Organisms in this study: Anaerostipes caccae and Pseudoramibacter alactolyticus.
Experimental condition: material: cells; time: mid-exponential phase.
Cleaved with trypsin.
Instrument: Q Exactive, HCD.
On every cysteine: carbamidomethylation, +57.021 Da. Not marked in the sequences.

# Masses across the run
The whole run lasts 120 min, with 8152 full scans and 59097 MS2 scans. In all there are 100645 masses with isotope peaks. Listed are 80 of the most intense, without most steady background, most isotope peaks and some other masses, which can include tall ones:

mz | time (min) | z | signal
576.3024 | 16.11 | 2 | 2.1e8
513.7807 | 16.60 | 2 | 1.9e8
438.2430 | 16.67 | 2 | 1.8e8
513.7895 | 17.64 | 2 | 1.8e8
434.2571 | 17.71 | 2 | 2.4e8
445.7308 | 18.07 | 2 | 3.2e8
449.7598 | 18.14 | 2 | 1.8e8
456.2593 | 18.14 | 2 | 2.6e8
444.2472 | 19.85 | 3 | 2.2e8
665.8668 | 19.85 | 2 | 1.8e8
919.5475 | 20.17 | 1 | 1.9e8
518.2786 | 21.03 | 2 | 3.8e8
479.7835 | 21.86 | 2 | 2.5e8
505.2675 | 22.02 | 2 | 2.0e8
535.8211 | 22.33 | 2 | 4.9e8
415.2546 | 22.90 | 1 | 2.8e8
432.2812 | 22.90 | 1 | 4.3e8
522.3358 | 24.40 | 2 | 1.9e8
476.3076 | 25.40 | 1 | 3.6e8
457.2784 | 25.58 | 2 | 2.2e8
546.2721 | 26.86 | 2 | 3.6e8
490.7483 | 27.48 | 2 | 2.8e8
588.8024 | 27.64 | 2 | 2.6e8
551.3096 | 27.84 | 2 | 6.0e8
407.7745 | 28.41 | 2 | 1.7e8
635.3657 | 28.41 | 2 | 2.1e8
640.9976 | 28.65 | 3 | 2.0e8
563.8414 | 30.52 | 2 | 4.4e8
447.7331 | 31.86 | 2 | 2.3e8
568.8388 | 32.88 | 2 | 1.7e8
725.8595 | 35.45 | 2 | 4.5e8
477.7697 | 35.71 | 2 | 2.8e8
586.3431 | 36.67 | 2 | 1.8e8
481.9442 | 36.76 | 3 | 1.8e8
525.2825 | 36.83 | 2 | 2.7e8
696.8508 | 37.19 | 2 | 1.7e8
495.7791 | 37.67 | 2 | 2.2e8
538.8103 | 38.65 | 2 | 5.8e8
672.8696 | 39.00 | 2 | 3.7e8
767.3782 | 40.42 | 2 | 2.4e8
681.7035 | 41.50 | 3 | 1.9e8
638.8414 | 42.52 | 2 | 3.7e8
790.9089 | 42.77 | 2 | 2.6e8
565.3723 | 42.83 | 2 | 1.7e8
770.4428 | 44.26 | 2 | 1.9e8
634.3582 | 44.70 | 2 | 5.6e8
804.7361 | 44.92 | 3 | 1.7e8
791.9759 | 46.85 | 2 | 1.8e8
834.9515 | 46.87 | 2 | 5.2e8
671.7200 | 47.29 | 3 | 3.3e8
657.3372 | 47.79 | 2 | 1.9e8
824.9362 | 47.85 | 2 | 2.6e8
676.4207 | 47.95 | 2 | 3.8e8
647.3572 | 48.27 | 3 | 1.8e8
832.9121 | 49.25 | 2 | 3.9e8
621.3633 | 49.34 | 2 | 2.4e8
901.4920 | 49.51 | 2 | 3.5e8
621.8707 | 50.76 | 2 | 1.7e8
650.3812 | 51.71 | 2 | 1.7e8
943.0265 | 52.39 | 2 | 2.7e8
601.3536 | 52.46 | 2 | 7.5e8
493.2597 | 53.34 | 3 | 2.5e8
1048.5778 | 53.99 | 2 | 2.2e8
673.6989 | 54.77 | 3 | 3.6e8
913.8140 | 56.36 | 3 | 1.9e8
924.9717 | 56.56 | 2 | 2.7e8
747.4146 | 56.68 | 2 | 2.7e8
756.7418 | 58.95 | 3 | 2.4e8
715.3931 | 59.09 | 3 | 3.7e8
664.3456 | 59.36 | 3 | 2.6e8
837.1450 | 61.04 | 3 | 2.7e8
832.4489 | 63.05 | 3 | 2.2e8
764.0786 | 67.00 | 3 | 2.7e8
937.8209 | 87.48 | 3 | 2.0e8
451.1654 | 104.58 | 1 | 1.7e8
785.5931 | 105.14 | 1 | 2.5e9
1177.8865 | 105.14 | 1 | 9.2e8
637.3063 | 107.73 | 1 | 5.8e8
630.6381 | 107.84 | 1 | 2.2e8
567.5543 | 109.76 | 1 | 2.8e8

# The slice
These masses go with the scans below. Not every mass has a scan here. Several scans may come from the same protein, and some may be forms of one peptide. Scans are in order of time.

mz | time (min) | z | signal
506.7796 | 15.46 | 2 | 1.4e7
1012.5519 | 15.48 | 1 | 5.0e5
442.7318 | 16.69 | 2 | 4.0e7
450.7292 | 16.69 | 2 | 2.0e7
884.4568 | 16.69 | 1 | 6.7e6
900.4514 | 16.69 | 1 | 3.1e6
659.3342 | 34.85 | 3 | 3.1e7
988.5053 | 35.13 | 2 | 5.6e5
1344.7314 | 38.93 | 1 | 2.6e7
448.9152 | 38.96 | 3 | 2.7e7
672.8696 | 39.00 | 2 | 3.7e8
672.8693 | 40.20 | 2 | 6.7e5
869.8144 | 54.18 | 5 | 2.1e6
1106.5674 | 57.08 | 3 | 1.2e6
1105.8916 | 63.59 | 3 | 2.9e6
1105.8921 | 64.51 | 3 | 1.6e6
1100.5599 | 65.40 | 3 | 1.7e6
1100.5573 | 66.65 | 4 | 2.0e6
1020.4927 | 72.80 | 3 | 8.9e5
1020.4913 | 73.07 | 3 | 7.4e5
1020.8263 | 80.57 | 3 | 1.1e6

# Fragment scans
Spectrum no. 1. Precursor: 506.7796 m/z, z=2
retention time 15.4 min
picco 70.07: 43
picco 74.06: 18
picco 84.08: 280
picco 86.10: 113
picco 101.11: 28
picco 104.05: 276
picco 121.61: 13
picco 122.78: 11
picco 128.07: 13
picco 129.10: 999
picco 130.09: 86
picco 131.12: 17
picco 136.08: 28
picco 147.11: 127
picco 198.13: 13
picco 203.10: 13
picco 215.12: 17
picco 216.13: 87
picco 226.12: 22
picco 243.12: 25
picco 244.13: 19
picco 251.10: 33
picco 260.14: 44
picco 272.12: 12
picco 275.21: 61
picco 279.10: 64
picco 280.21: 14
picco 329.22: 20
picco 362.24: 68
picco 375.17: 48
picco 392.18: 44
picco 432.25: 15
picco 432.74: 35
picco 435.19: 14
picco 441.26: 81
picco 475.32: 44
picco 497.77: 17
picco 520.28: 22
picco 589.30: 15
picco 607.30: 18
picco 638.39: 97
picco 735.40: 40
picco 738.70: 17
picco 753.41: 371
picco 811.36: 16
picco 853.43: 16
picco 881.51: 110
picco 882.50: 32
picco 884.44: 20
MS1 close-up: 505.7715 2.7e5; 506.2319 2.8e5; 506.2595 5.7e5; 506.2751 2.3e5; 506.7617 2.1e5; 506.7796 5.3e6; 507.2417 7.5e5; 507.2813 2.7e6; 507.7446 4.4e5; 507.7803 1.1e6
Marked peaks: y1 +K at 147.11, y2 +K at 275.21, y3 +S at 362.24, y4 +L at 475.32, y5 +Y at 638.39, y6 +D at 753.41, y7 +K at 881.51, y7++ at 441.26, b2 +MK at 260.14, b3 +D at 375.17, y1-H2O at 129.10, y1-NH3 at 130.09, y6-H2O at 735.40, y7-H2O++ at 432.25, y7-NH3++ at 432.74, b2-NH3 at 243.12, parent-H2O++ at 497.77, int(SK-H2O) at 198.13, int(SK) at 216.13, int(KD) at 244.13, int(DY-CO) at 251.10, int(DY) at 279.10, int(LSK) at 329.22, int(DYL) at 392.18, int(KDYL) at 520.28, immonium K-NH3 at 84.08, immonium L/I at 86.10, immonium K at 101.11, immonium M at 104.05, immonium Y at 136.08
Ranking:
1. MKDYLSKK (0.99)

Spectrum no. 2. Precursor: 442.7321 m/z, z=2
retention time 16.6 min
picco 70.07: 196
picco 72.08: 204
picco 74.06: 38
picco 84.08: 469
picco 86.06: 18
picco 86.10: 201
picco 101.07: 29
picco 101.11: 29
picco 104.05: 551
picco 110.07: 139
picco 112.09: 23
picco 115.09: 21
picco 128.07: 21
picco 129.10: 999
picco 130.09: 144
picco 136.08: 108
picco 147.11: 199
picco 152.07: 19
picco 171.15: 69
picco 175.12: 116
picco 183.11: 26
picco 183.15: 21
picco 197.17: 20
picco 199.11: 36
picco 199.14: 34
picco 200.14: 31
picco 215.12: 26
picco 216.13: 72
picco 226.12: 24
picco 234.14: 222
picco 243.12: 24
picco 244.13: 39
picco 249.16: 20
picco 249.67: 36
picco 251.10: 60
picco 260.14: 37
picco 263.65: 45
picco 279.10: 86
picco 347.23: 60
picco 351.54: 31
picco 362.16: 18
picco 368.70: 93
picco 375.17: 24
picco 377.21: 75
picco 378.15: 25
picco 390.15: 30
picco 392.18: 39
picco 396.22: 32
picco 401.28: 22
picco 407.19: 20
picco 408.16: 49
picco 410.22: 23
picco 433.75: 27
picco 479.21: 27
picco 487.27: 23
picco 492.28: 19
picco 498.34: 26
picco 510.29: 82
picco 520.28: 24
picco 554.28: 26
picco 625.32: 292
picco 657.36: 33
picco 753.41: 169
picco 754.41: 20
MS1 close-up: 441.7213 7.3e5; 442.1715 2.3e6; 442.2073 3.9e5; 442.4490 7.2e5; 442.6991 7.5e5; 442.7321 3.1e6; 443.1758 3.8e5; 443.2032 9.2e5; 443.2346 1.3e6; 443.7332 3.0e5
Against scan 1, the neutral mass is about 128.10 Da lighter. Shared peaks include scan 1's b2, b3 and y1. Shifted by that mass: that scan's y3 to 234.14 (y2 here), y4 to 347.23 (y3 here), y5 to 510.29 (y4 here), y6 to 625.32 (y5 here), y7 to 753.41 (y6 here).
Marked peaks: y1 +K at 147.11, y2 +S at 234.14, y3 +L at 347.23, y4 +Y at 510.29, y5 +D at 625.32, y6 +K at 753.41, y6++ at 377.21, b2 +MK at 260.14, b3 +D at 375.17, y1-H2O at 129.10, y1-NH3 at 130.09, y2-H2O at 216.13, y4-H2O at 492.28, y6-NH3++ at 368.70, b2-NH3 at 243.12, int(KD) at 244.13, int(DY-CO) at 251.10, int(DY) at 279.10, int(KDY) at 407.19, int(DYLS) at 479.21, int(KDYL) at 520.28, immonium K-NH3 at 84.08, immonium L/I at 86.10, immonium K at 101.11, immonium M at 104.05, immonium Y at 136.08
Ranking:
1. MKDYLSK (0.99)

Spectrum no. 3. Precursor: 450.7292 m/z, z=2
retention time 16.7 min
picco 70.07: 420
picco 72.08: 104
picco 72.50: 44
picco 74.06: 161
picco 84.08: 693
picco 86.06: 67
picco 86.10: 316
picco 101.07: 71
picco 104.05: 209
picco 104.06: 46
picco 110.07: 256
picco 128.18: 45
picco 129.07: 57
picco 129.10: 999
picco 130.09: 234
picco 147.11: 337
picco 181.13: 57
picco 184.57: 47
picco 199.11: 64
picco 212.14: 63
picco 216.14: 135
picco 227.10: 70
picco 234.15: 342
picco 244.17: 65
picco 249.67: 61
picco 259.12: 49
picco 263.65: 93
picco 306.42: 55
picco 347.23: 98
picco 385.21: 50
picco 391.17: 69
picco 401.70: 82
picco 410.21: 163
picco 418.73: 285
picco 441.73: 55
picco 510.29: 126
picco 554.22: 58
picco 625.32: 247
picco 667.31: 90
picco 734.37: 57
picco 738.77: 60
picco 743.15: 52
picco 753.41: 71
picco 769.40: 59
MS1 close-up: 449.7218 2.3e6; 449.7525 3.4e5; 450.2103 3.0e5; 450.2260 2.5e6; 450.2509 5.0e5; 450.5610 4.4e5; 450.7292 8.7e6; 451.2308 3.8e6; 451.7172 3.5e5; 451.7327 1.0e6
Relative to scan 2, the neutral mass is about 15.99 Da heavier. Recurring here: that scan's y1, y2, y3, y4, y5 and y6. Shifted by that mass: scan 2's b3 to 391.17.
Marked peaks: y1 +K at 147.11, y2 +S at 234.15, y3 +L at 347.23, y4 +Y at 510.29, y5 +D at 625.32, y6 +K at 753.41, b3 +M[Oxidation]KD at 391.17, b4 +Y at 554.22, b5 +L at 667.31, y1-H2O at 129.10, y1-NH3 at 130.09, y2-H2O at 216.14, b2-CH4SO at 212.14, parent-CH4SO++ at 418.73, parent-H2O++ at 441.73, immonium K-NH3 at 84.08, immonium L/I at 86.10, immonium M at 104.05
Ranking:
1. M[Oxidation]KDYLSK (0.99)

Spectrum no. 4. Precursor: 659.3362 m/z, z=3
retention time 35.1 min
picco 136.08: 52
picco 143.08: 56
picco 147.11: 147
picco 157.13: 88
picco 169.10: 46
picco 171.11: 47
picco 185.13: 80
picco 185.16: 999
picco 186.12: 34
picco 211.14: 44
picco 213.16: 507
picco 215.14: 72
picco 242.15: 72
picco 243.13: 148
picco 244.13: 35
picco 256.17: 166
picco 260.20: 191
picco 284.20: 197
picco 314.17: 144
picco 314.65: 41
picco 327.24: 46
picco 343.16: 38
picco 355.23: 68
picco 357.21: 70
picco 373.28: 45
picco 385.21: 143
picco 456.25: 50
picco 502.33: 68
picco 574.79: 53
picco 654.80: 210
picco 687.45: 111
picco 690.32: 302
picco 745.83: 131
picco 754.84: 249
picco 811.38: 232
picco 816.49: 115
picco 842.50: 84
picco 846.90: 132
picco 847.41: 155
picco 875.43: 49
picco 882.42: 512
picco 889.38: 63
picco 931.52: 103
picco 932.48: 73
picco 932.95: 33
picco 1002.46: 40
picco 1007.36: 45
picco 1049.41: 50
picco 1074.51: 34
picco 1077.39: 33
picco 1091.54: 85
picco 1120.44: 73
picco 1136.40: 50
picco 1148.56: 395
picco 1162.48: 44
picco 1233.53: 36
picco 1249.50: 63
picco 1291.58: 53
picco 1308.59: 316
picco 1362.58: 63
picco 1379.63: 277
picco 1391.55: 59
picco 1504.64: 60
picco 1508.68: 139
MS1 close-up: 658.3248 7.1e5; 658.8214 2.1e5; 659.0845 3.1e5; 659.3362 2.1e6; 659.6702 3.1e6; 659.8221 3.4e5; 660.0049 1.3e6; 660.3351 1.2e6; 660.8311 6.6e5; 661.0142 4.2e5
Marked peaks: y1 +K at 147.11, y2 +L at 260.20, y3 +I at 373.28, y4 +E at 502.33, y6 +GK at 687.45, y7 +E at 816.49, y8 +D at 931.52, y9 +C at 1091.54, y10 +G at 1148.56, y10++ at 574.79, y11 +C at 1308.59, y11++ at 654.80, y12 +A at 1379.63, y12++ at 690.32, y13 +E at 1508.68, y13++ at 754.84, y14++ +L at 811.38, y15++ +A at 846.90, y16++ +A at 882.42, b2 +LV at 213.16, b3 +A at 284.20, b4 +A at 355.23, y9-NH3 at 1074.51, y11-NH3 at 1291.58, y13-H2O++ at 745.83, a2 at 185.16, a4 at 327.24, int(AA) at 143.08, int(AL-CO) at 157.13, int(VA) at 171.11, int(AL) at 185.13, int(GK) at 186.12, int(LE-CO) at 215.14, int(VAA) at 242.15, int(LE) at 243.13, int(AAL) at 256.17, int(ALE) at 314.17, int(AALE) at 385.21, y15++ 13C at 847.41
Ranking:
1. LVAALEACGCDEGKEILK (0.99)

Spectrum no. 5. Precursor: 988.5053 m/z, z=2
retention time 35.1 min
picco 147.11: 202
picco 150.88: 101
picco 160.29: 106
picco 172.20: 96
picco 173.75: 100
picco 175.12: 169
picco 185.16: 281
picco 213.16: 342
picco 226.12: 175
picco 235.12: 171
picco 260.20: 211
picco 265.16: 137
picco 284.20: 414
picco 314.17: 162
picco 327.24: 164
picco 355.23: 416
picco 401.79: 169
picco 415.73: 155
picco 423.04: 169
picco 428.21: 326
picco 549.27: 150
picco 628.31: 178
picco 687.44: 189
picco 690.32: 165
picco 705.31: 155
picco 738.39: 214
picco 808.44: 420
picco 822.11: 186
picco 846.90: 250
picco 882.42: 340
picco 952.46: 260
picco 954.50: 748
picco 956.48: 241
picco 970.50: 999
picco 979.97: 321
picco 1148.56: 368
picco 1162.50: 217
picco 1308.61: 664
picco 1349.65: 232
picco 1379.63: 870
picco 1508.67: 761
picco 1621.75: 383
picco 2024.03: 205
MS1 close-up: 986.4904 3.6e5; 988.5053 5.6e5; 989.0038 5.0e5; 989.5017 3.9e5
The same neutral mass as scan 4, in a different charge state and at about the same time. The peaks in common include scan 4's y2, y6, y10, y12, y12++, y13, y15++ and y16++.
Marked peaks: y1 +K at 147.11, y2 +L at 260.20, y6 at 687.44, y10 at 1148.56, y12 +AC at 1379.63, y12++ at 690.32, y13 +E at 1508.67, y14 +L at 1621.75, y15++ +A at 846.90, y16++ +A at 882.42, b2 +LV at 213.16, b3 +A at 284.20, b4 +A at 355.23, a2 at 185.16, a4 at 327.24
Ranking:
1. LVAALEACGCDEGKEILK (0.90)

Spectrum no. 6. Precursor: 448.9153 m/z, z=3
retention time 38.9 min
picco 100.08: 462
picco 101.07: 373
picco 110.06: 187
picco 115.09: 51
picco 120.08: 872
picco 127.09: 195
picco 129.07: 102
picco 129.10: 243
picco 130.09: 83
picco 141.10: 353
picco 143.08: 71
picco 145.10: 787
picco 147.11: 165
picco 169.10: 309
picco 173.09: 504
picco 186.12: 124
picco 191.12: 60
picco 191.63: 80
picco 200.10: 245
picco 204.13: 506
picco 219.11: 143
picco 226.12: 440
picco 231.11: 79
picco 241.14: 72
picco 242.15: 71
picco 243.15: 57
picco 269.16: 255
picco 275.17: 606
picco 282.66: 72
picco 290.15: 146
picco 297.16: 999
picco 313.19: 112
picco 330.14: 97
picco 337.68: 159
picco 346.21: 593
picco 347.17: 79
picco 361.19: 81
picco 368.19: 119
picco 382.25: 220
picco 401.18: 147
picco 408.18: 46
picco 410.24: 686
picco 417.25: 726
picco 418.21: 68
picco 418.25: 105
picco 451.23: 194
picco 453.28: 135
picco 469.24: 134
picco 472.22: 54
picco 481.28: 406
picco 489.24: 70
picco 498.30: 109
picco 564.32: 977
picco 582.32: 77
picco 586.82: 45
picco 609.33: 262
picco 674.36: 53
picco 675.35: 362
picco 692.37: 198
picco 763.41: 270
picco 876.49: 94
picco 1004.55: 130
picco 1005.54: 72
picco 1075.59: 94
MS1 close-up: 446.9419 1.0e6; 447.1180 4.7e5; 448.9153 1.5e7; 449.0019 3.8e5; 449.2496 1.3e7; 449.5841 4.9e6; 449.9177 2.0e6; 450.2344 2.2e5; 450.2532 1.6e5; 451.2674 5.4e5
Marked peaks: y1 +K at 147.11, y2 +G at 204.13, y3 +A at 275.17, y4 +A at 346.21, y5 +A at 417.25, y6 +F at 564.32, y6++ at 282.66, y7 +Q at 692.37, y8 +A at 763.41, y9 +I at 876.49, y11 +GA at 1004.55, y12 +A at 1075.59, b2 +AT at 173.09, b6 at 469.24, b7 +I at 582.32, y1-H2O at 129.10, y1-NH3 at 130.09, y2-H2O at 186.12, y7-NH3 at 675.35, b6-H2O at 451.23, a2 at 145.10, a3 at 242.15, int(AA-CO) at 115.09, int(AG) at 129.07, int(PA-CO) at 141.10, int(AA) at 143.08, int(PA) at 169.10, int(FA-CO) at 191.12, int(AQ) at 200.10, int(FA) at 219.11, int(PAG) at 226.12, int(FAA) at 290.15, int(PAGA) at 297.16, int(IAQ) at 313.19, int(AQF) at 347.17, int(FAAA) at 361.19, int(PAGAI) at 410.24, int(PAGAIA) at 481.28, immonium Q at 101.07, immonium F at 120.08
Ranking:
1. ATPAGAIAQFAAAGK (0.99)

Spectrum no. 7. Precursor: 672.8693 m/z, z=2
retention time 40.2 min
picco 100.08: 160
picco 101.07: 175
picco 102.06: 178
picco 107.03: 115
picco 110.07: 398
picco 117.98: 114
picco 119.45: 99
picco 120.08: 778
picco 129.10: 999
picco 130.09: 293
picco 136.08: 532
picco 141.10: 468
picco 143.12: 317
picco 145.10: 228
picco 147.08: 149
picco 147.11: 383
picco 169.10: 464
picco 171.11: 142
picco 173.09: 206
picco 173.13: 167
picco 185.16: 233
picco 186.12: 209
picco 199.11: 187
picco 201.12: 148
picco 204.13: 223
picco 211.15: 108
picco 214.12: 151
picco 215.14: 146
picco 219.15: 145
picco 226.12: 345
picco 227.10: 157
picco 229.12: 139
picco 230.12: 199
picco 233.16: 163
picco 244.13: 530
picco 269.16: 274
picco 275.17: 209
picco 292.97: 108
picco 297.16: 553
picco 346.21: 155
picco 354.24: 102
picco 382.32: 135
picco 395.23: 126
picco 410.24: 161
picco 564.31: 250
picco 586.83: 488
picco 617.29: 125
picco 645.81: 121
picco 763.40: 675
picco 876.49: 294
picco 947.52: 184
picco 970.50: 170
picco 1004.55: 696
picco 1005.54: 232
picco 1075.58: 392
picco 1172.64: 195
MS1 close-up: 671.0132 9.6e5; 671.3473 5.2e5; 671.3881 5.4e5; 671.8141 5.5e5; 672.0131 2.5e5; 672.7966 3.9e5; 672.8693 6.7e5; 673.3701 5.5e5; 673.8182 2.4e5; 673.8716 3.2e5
Same neutral mass as scan 6, in a different charge state. Shared peaks include that scan's y2, y3, y4, y6, y8, y9, y11 and y12.
Marked peaks: y1 +K at 147.11, y2 +G at 204.13, y3 +A at 275.17, y4 +A at 346.21, y6 +FA at 564.31, y8 +AQ at 763.40, y9 +I at 876.49, y11 +GA at 1004.55, y12 +A at 1075.58, y13 +P at 1172.64, y13++ at 586.83, b2 +AT at 173.09, y1-H2O at 129.10, y1-NH3 at 130.09, y2-H2O at 186.12, a2 at 145.10, int(AAA) at 214.12, int(PAG) at 226.12, int(PAGA) at 297.16, int(PAGAI) at 410.24, immonium Q at 101.07, immonium F at 120.08
Ranking:
1. ATPAGAIAQFAAAGK (0.99)

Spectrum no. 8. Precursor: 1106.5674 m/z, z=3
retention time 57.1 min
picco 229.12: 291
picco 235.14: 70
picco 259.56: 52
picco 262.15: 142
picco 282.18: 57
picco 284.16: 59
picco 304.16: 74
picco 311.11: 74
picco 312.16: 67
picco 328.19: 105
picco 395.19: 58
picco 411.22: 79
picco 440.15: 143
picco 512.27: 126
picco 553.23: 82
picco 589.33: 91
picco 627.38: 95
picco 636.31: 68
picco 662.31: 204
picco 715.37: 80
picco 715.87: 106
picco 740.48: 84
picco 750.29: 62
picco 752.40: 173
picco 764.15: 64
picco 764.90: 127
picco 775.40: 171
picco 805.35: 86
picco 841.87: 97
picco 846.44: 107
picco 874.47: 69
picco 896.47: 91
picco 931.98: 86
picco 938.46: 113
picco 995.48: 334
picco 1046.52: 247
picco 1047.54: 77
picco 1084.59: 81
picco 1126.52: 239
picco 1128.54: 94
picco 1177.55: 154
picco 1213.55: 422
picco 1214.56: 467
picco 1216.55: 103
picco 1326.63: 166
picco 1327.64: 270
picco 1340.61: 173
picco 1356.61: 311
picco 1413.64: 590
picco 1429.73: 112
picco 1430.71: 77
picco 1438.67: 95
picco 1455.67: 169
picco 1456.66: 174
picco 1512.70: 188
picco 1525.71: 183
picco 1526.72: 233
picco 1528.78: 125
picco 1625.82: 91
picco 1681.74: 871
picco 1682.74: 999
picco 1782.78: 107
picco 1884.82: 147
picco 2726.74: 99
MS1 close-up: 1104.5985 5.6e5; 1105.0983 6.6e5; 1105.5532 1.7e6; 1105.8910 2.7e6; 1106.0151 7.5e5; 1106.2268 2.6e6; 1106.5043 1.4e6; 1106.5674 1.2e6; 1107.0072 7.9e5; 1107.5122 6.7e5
Marked peaks: y5 at 589.33, y6 +Y at 752.40, y8 +AD at 938.46, y9 +G at 995.48, y10 +M at 1126.52, y11 +S at 1213.55, y12 +I at 1326.63, y14 +AQ at 1525.71, b6 at 627.38, b7 +I at 740.48, b28-NH3++ at 1526.72, y11 13C at 1214.56, y12 13C at 1327.64
Ranking:
1. KKDLAAIAM[Oxidation]SYGYVYVAQISMGADYNQTVK isolated at M+3 (0.75)
2. KKDLAAIAM[Oxidation]SYGYVYVAQ[Deamidated]ISMGADYNQTVK isolated at M+2 (0.15)

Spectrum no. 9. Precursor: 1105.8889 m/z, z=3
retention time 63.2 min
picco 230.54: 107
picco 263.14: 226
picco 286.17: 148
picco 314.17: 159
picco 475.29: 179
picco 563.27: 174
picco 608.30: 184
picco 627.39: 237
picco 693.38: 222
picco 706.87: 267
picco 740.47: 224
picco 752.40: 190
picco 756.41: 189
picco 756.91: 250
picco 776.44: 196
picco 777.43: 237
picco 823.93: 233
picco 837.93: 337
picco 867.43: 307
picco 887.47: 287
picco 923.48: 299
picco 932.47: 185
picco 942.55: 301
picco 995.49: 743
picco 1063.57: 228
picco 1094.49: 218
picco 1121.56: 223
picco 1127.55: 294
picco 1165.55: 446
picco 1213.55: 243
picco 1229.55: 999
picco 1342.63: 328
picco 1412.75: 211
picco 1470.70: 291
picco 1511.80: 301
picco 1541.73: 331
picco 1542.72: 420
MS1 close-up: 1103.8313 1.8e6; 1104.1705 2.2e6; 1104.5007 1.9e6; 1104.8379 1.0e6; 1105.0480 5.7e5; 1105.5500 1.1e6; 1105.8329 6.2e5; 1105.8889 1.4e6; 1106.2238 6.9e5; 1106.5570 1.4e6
Marked peaks: y4 at 475.29, y6 +YN at 752.40, y7 +D at 867.43, y9 +GA at 995.49, y11 +SM[Oxidation] at 1229.55, y12 +I at 1342.63, y13 +Q at 1470.70, y14 +A at 1541.73, b6 at 627.39, b7 +I at 740.47, b9 +AM at 942.55, b13 at 1412.75, b13++ at 706.87, b14 +V at 1511.80, b14++ at 756.41, b15++ +Y at 837.93, b16++ +V at 887.47, y11-CH4SO at 1165.55, int(YV) at 263.14, b14++ 13C at 756.91
Ranking:
1. KKDLAAIAMSYGYVYVAQISM[Oxidation]GADYNQTVK isolated at M+1 (0.90)

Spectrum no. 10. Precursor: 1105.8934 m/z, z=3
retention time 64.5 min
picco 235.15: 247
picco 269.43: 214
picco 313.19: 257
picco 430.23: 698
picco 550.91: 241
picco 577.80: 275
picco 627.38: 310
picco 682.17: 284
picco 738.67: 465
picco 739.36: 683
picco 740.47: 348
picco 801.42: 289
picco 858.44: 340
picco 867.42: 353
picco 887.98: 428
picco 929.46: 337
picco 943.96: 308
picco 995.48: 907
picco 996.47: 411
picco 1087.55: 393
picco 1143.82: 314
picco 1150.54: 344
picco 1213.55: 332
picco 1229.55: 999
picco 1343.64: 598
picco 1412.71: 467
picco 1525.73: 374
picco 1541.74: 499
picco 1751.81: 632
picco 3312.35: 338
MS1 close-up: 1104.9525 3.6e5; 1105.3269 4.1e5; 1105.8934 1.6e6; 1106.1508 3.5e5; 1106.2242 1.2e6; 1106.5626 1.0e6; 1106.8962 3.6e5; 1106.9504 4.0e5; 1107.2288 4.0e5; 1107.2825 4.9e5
Marked peaks: y7 at 867.42, y9 +GA at 995.48, y11 +SM[Oxidation] at 1229.55, y14 +AQI at 1541.74, b6 at 627.38, b7 +I at 740.47, b13 at 1412.71, int(AQI) at 313.19
Ranking:
1. KKDLAAIAMSYGYVYVAQISM[Oxidation]GADYNQTVK isolated at M+1 (0.55)

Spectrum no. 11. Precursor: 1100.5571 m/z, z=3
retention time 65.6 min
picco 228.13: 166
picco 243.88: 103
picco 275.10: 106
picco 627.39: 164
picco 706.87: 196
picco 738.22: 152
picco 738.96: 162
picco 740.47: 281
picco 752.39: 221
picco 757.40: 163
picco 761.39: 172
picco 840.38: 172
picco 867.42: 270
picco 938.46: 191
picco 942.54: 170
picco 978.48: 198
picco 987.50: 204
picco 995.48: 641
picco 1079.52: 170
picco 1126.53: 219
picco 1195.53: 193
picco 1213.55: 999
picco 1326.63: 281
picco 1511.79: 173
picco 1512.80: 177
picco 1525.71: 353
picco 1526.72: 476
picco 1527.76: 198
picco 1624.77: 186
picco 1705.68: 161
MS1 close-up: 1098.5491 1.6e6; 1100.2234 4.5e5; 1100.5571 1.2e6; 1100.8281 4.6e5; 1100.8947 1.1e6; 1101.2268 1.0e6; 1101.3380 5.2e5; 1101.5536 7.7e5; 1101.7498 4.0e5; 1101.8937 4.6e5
Marked peaks: y6 at 752.39, y7 +D at 867.42, y8 +A at 938.46, y9 +G at 995.48, y10 +M at 1126.53, y11 +S at 1213.55, y12 +I at 1326.63, y14 +AQ at 1525.71, y15 +V at 1624.77, b6 at 627.39, b7 +I at 740.47, b9 +AM at 942.54, b13++ at 706.87, b14 +V at 1511.79, y11-H2O at 1195.53, b14 13C at 1512.80, y14 13C at 1526.72
Ranking:
1. KKDLAAIAMSYGYVYVAQISMGADYNQTVK isolated at M+1 (0.70)
2. KKDLAAIAMSYGYVYVAQ[Deamidated]ISMGADYNQTVK (0.20)

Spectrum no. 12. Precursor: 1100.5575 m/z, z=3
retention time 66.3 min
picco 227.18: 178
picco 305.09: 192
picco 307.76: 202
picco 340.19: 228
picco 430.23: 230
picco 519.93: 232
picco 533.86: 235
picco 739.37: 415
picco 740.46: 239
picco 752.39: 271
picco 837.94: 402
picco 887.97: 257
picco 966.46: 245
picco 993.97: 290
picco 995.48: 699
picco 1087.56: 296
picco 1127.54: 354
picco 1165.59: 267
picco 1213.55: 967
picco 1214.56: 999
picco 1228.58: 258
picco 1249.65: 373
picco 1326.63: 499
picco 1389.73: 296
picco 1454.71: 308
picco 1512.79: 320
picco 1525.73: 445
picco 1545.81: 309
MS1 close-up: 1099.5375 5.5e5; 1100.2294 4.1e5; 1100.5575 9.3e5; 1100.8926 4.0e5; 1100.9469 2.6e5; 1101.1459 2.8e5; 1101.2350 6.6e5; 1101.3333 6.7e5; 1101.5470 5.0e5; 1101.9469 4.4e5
Marked peaks: y6 at 752.39, y9 +GAD at 995.48, y11 +SM at 1213.55, y12 +I at 1326.63, y13 +Q at 1454.71, y14 +A at 1525.73, b7 at 740.46, b12 at 1249.65, b15++ +YVY at 837.94
Ranking:
1. KKDLAAIAMSYGYVYVAQISMGADYNQTVK isolated at M+1 (0.90)

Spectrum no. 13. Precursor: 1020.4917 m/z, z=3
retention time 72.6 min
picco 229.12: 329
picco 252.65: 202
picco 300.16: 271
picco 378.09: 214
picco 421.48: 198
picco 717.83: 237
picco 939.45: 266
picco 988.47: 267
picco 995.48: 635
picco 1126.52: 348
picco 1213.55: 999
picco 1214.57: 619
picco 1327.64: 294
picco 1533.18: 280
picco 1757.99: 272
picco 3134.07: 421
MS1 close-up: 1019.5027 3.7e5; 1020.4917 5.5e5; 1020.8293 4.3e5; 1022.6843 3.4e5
Marked peaks: y9 at 995.48, y10 +M at 1126.52, y11 +S at 1213.55, b2 +DL at 229.12, b3 +A at 300.16
Ranking:
1. DLAAIAM[Oxidation]SYGYVYVAQISMGADYNQTVK isolated at M+1 (0.60)

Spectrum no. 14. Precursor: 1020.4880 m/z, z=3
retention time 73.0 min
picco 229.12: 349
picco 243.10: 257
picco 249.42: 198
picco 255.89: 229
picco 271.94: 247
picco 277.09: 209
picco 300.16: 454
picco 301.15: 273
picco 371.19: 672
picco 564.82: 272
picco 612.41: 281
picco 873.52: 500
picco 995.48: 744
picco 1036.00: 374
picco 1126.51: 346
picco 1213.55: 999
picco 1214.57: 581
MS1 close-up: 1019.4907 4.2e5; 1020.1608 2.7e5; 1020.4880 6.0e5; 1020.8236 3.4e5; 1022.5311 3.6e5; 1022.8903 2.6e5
Marked peaks: y9 at 995.48, y10 +M at 1126.51, y11 +S at 1213.55, b2 +DL at 229.12, b3 +A at 300.16, b4 +A at 371.19
Ranking:
1. DLAAIAM[Oxidation]SYGYVYVAQISMGADYNQTVK isolated at M+1 (0.30)
2. DLAAIAM[Oxidation]SYGYVYVAQ[Deamidated]ISMGADYNQTVK (0.25)

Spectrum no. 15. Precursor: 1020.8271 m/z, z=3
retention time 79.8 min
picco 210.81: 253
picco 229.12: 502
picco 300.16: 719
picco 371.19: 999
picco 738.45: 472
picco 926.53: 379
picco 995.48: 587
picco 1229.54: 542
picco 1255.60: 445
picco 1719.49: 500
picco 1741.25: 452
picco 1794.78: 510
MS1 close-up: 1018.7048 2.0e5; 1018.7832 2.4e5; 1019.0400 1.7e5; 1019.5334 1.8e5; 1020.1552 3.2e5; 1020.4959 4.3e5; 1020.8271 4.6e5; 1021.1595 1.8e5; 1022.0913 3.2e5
Marked peaks: y9 at 995.48, y11 +SM[Oxidation] at 1229.54, b2 +DL at 229.12, b3 +A at 300.16, b4 +A at 371.19, b12 at 1255.60
Ranking:
1. DLAAIAMSYGYVYVAQISM[Oxidation]GADYNQTVK isolated at M+2 (0.60)

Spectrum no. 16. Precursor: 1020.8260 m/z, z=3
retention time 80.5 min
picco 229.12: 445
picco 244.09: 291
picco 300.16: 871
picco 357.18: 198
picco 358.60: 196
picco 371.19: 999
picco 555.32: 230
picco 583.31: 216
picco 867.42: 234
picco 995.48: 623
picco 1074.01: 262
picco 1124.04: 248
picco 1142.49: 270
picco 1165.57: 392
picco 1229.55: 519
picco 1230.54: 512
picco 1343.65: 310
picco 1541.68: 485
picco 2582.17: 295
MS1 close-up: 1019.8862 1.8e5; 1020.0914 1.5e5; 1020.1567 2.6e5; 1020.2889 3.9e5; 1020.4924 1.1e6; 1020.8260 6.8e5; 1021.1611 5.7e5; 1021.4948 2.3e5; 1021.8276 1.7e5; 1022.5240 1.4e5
Marked peaks: y7 at 867.42, y9 +GA at 995.48, y11 +SM[Oxidation] at 1229.55, b2 +DL at 229.12, b3 +A at 300.16, b4 +A at 371.19, b6 +IA at 555.32, int(GAD) at 244.09
Ranking:
1. DLAAIAMSYGYVYVAQISM[Oxidation]GADYNQTVK isolated at M+2 (0.85)

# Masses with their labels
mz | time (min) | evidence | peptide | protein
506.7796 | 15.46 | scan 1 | MKDYLSKK | nifJ
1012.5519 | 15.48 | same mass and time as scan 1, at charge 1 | MKDYLSKK | nifJ
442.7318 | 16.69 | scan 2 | MKDYLSK | nifJ
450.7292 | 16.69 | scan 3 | M[Oxidation]KDYLSK | nifJ
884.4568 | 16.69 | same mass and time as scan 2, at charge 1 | MKDYLSK | nifJ
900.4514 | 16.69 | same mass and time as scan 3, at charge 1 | M[Oxidation]KDYLSK | nifJ
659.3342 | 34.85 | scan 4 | LVAALEACGCDEGKEILK | nifJ
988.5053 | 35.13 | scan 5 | LVAALEACGCDEGKEILK | nifJ
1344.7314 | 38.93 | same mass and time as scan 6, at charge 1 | ATPAGAIAQFAAAGK | nifJ
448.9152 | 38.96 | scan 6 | ATPAGAIAQFAAAGK | nifJ
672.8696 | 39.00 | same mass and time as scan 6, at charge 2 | ATPAGAIAQFAAAGK | nifJ
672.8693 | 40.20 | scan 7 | ATPAGAIAQFAAAGK | nifJ
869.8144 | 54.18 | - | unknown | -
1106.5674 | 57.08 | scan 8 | KKDLAAIAM[Oxidation]SYGYVYVAQISMGADYNQTVK isolated at M+3 (uncertain) | nifJ
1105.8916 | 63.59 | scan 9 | KKDLAAIAMSYGYVYVAQISM[Oxidation]GADYNQTVK isolated at M+1 | nifJ
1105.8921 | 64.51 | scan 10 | KKDLAAIAMSYGYVYVAQISM[Oxidation]GADYNQTVK isolated at M+1 (uncertain) | nifJ, if the peptide is right
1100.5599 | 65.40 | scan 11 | KKDLAAIAMSYGYVYVAQISMGADYNQTVK isolated at M+1 (uncertain) | nifJ
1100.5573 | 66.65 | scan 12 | KKDLAAIAMSYGYVYVAQISMGADYNQTVK isolated at M+1 | nifJ
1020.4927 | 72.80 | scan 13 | DLAAIAM[Oxidation]SYGYVYVAQISMGADYNQTVK isolated at M+1 (uncertain) | nifJ, if the peptide is right
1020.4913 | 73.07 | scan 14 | DLAAIAM[Oxidation]SYGYVYVAQISMGADYNQTVK isolated at M+1 (only a guess) | nifJ, if the peptide is right
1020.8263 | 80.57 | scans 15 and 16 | DLAAIAMSYGYVYVAQISM[Oxidation]GADYNQTVK isolated at M+2 | nifJ

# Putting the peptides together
- Scans 1, 2, 3, 4, 5, 6, 7, 8, 9, 11, 12 and 16: 6 peptides of Pyruvate:ferredoxin oxidoreductase (nifJ, B0MBA7, Anaerostipes caccae). These scans cover residues 935-960, 1009-1023 and 1027-1056 of its 1174 residues. Scans 10, 13, 14 and 15 may belong here too.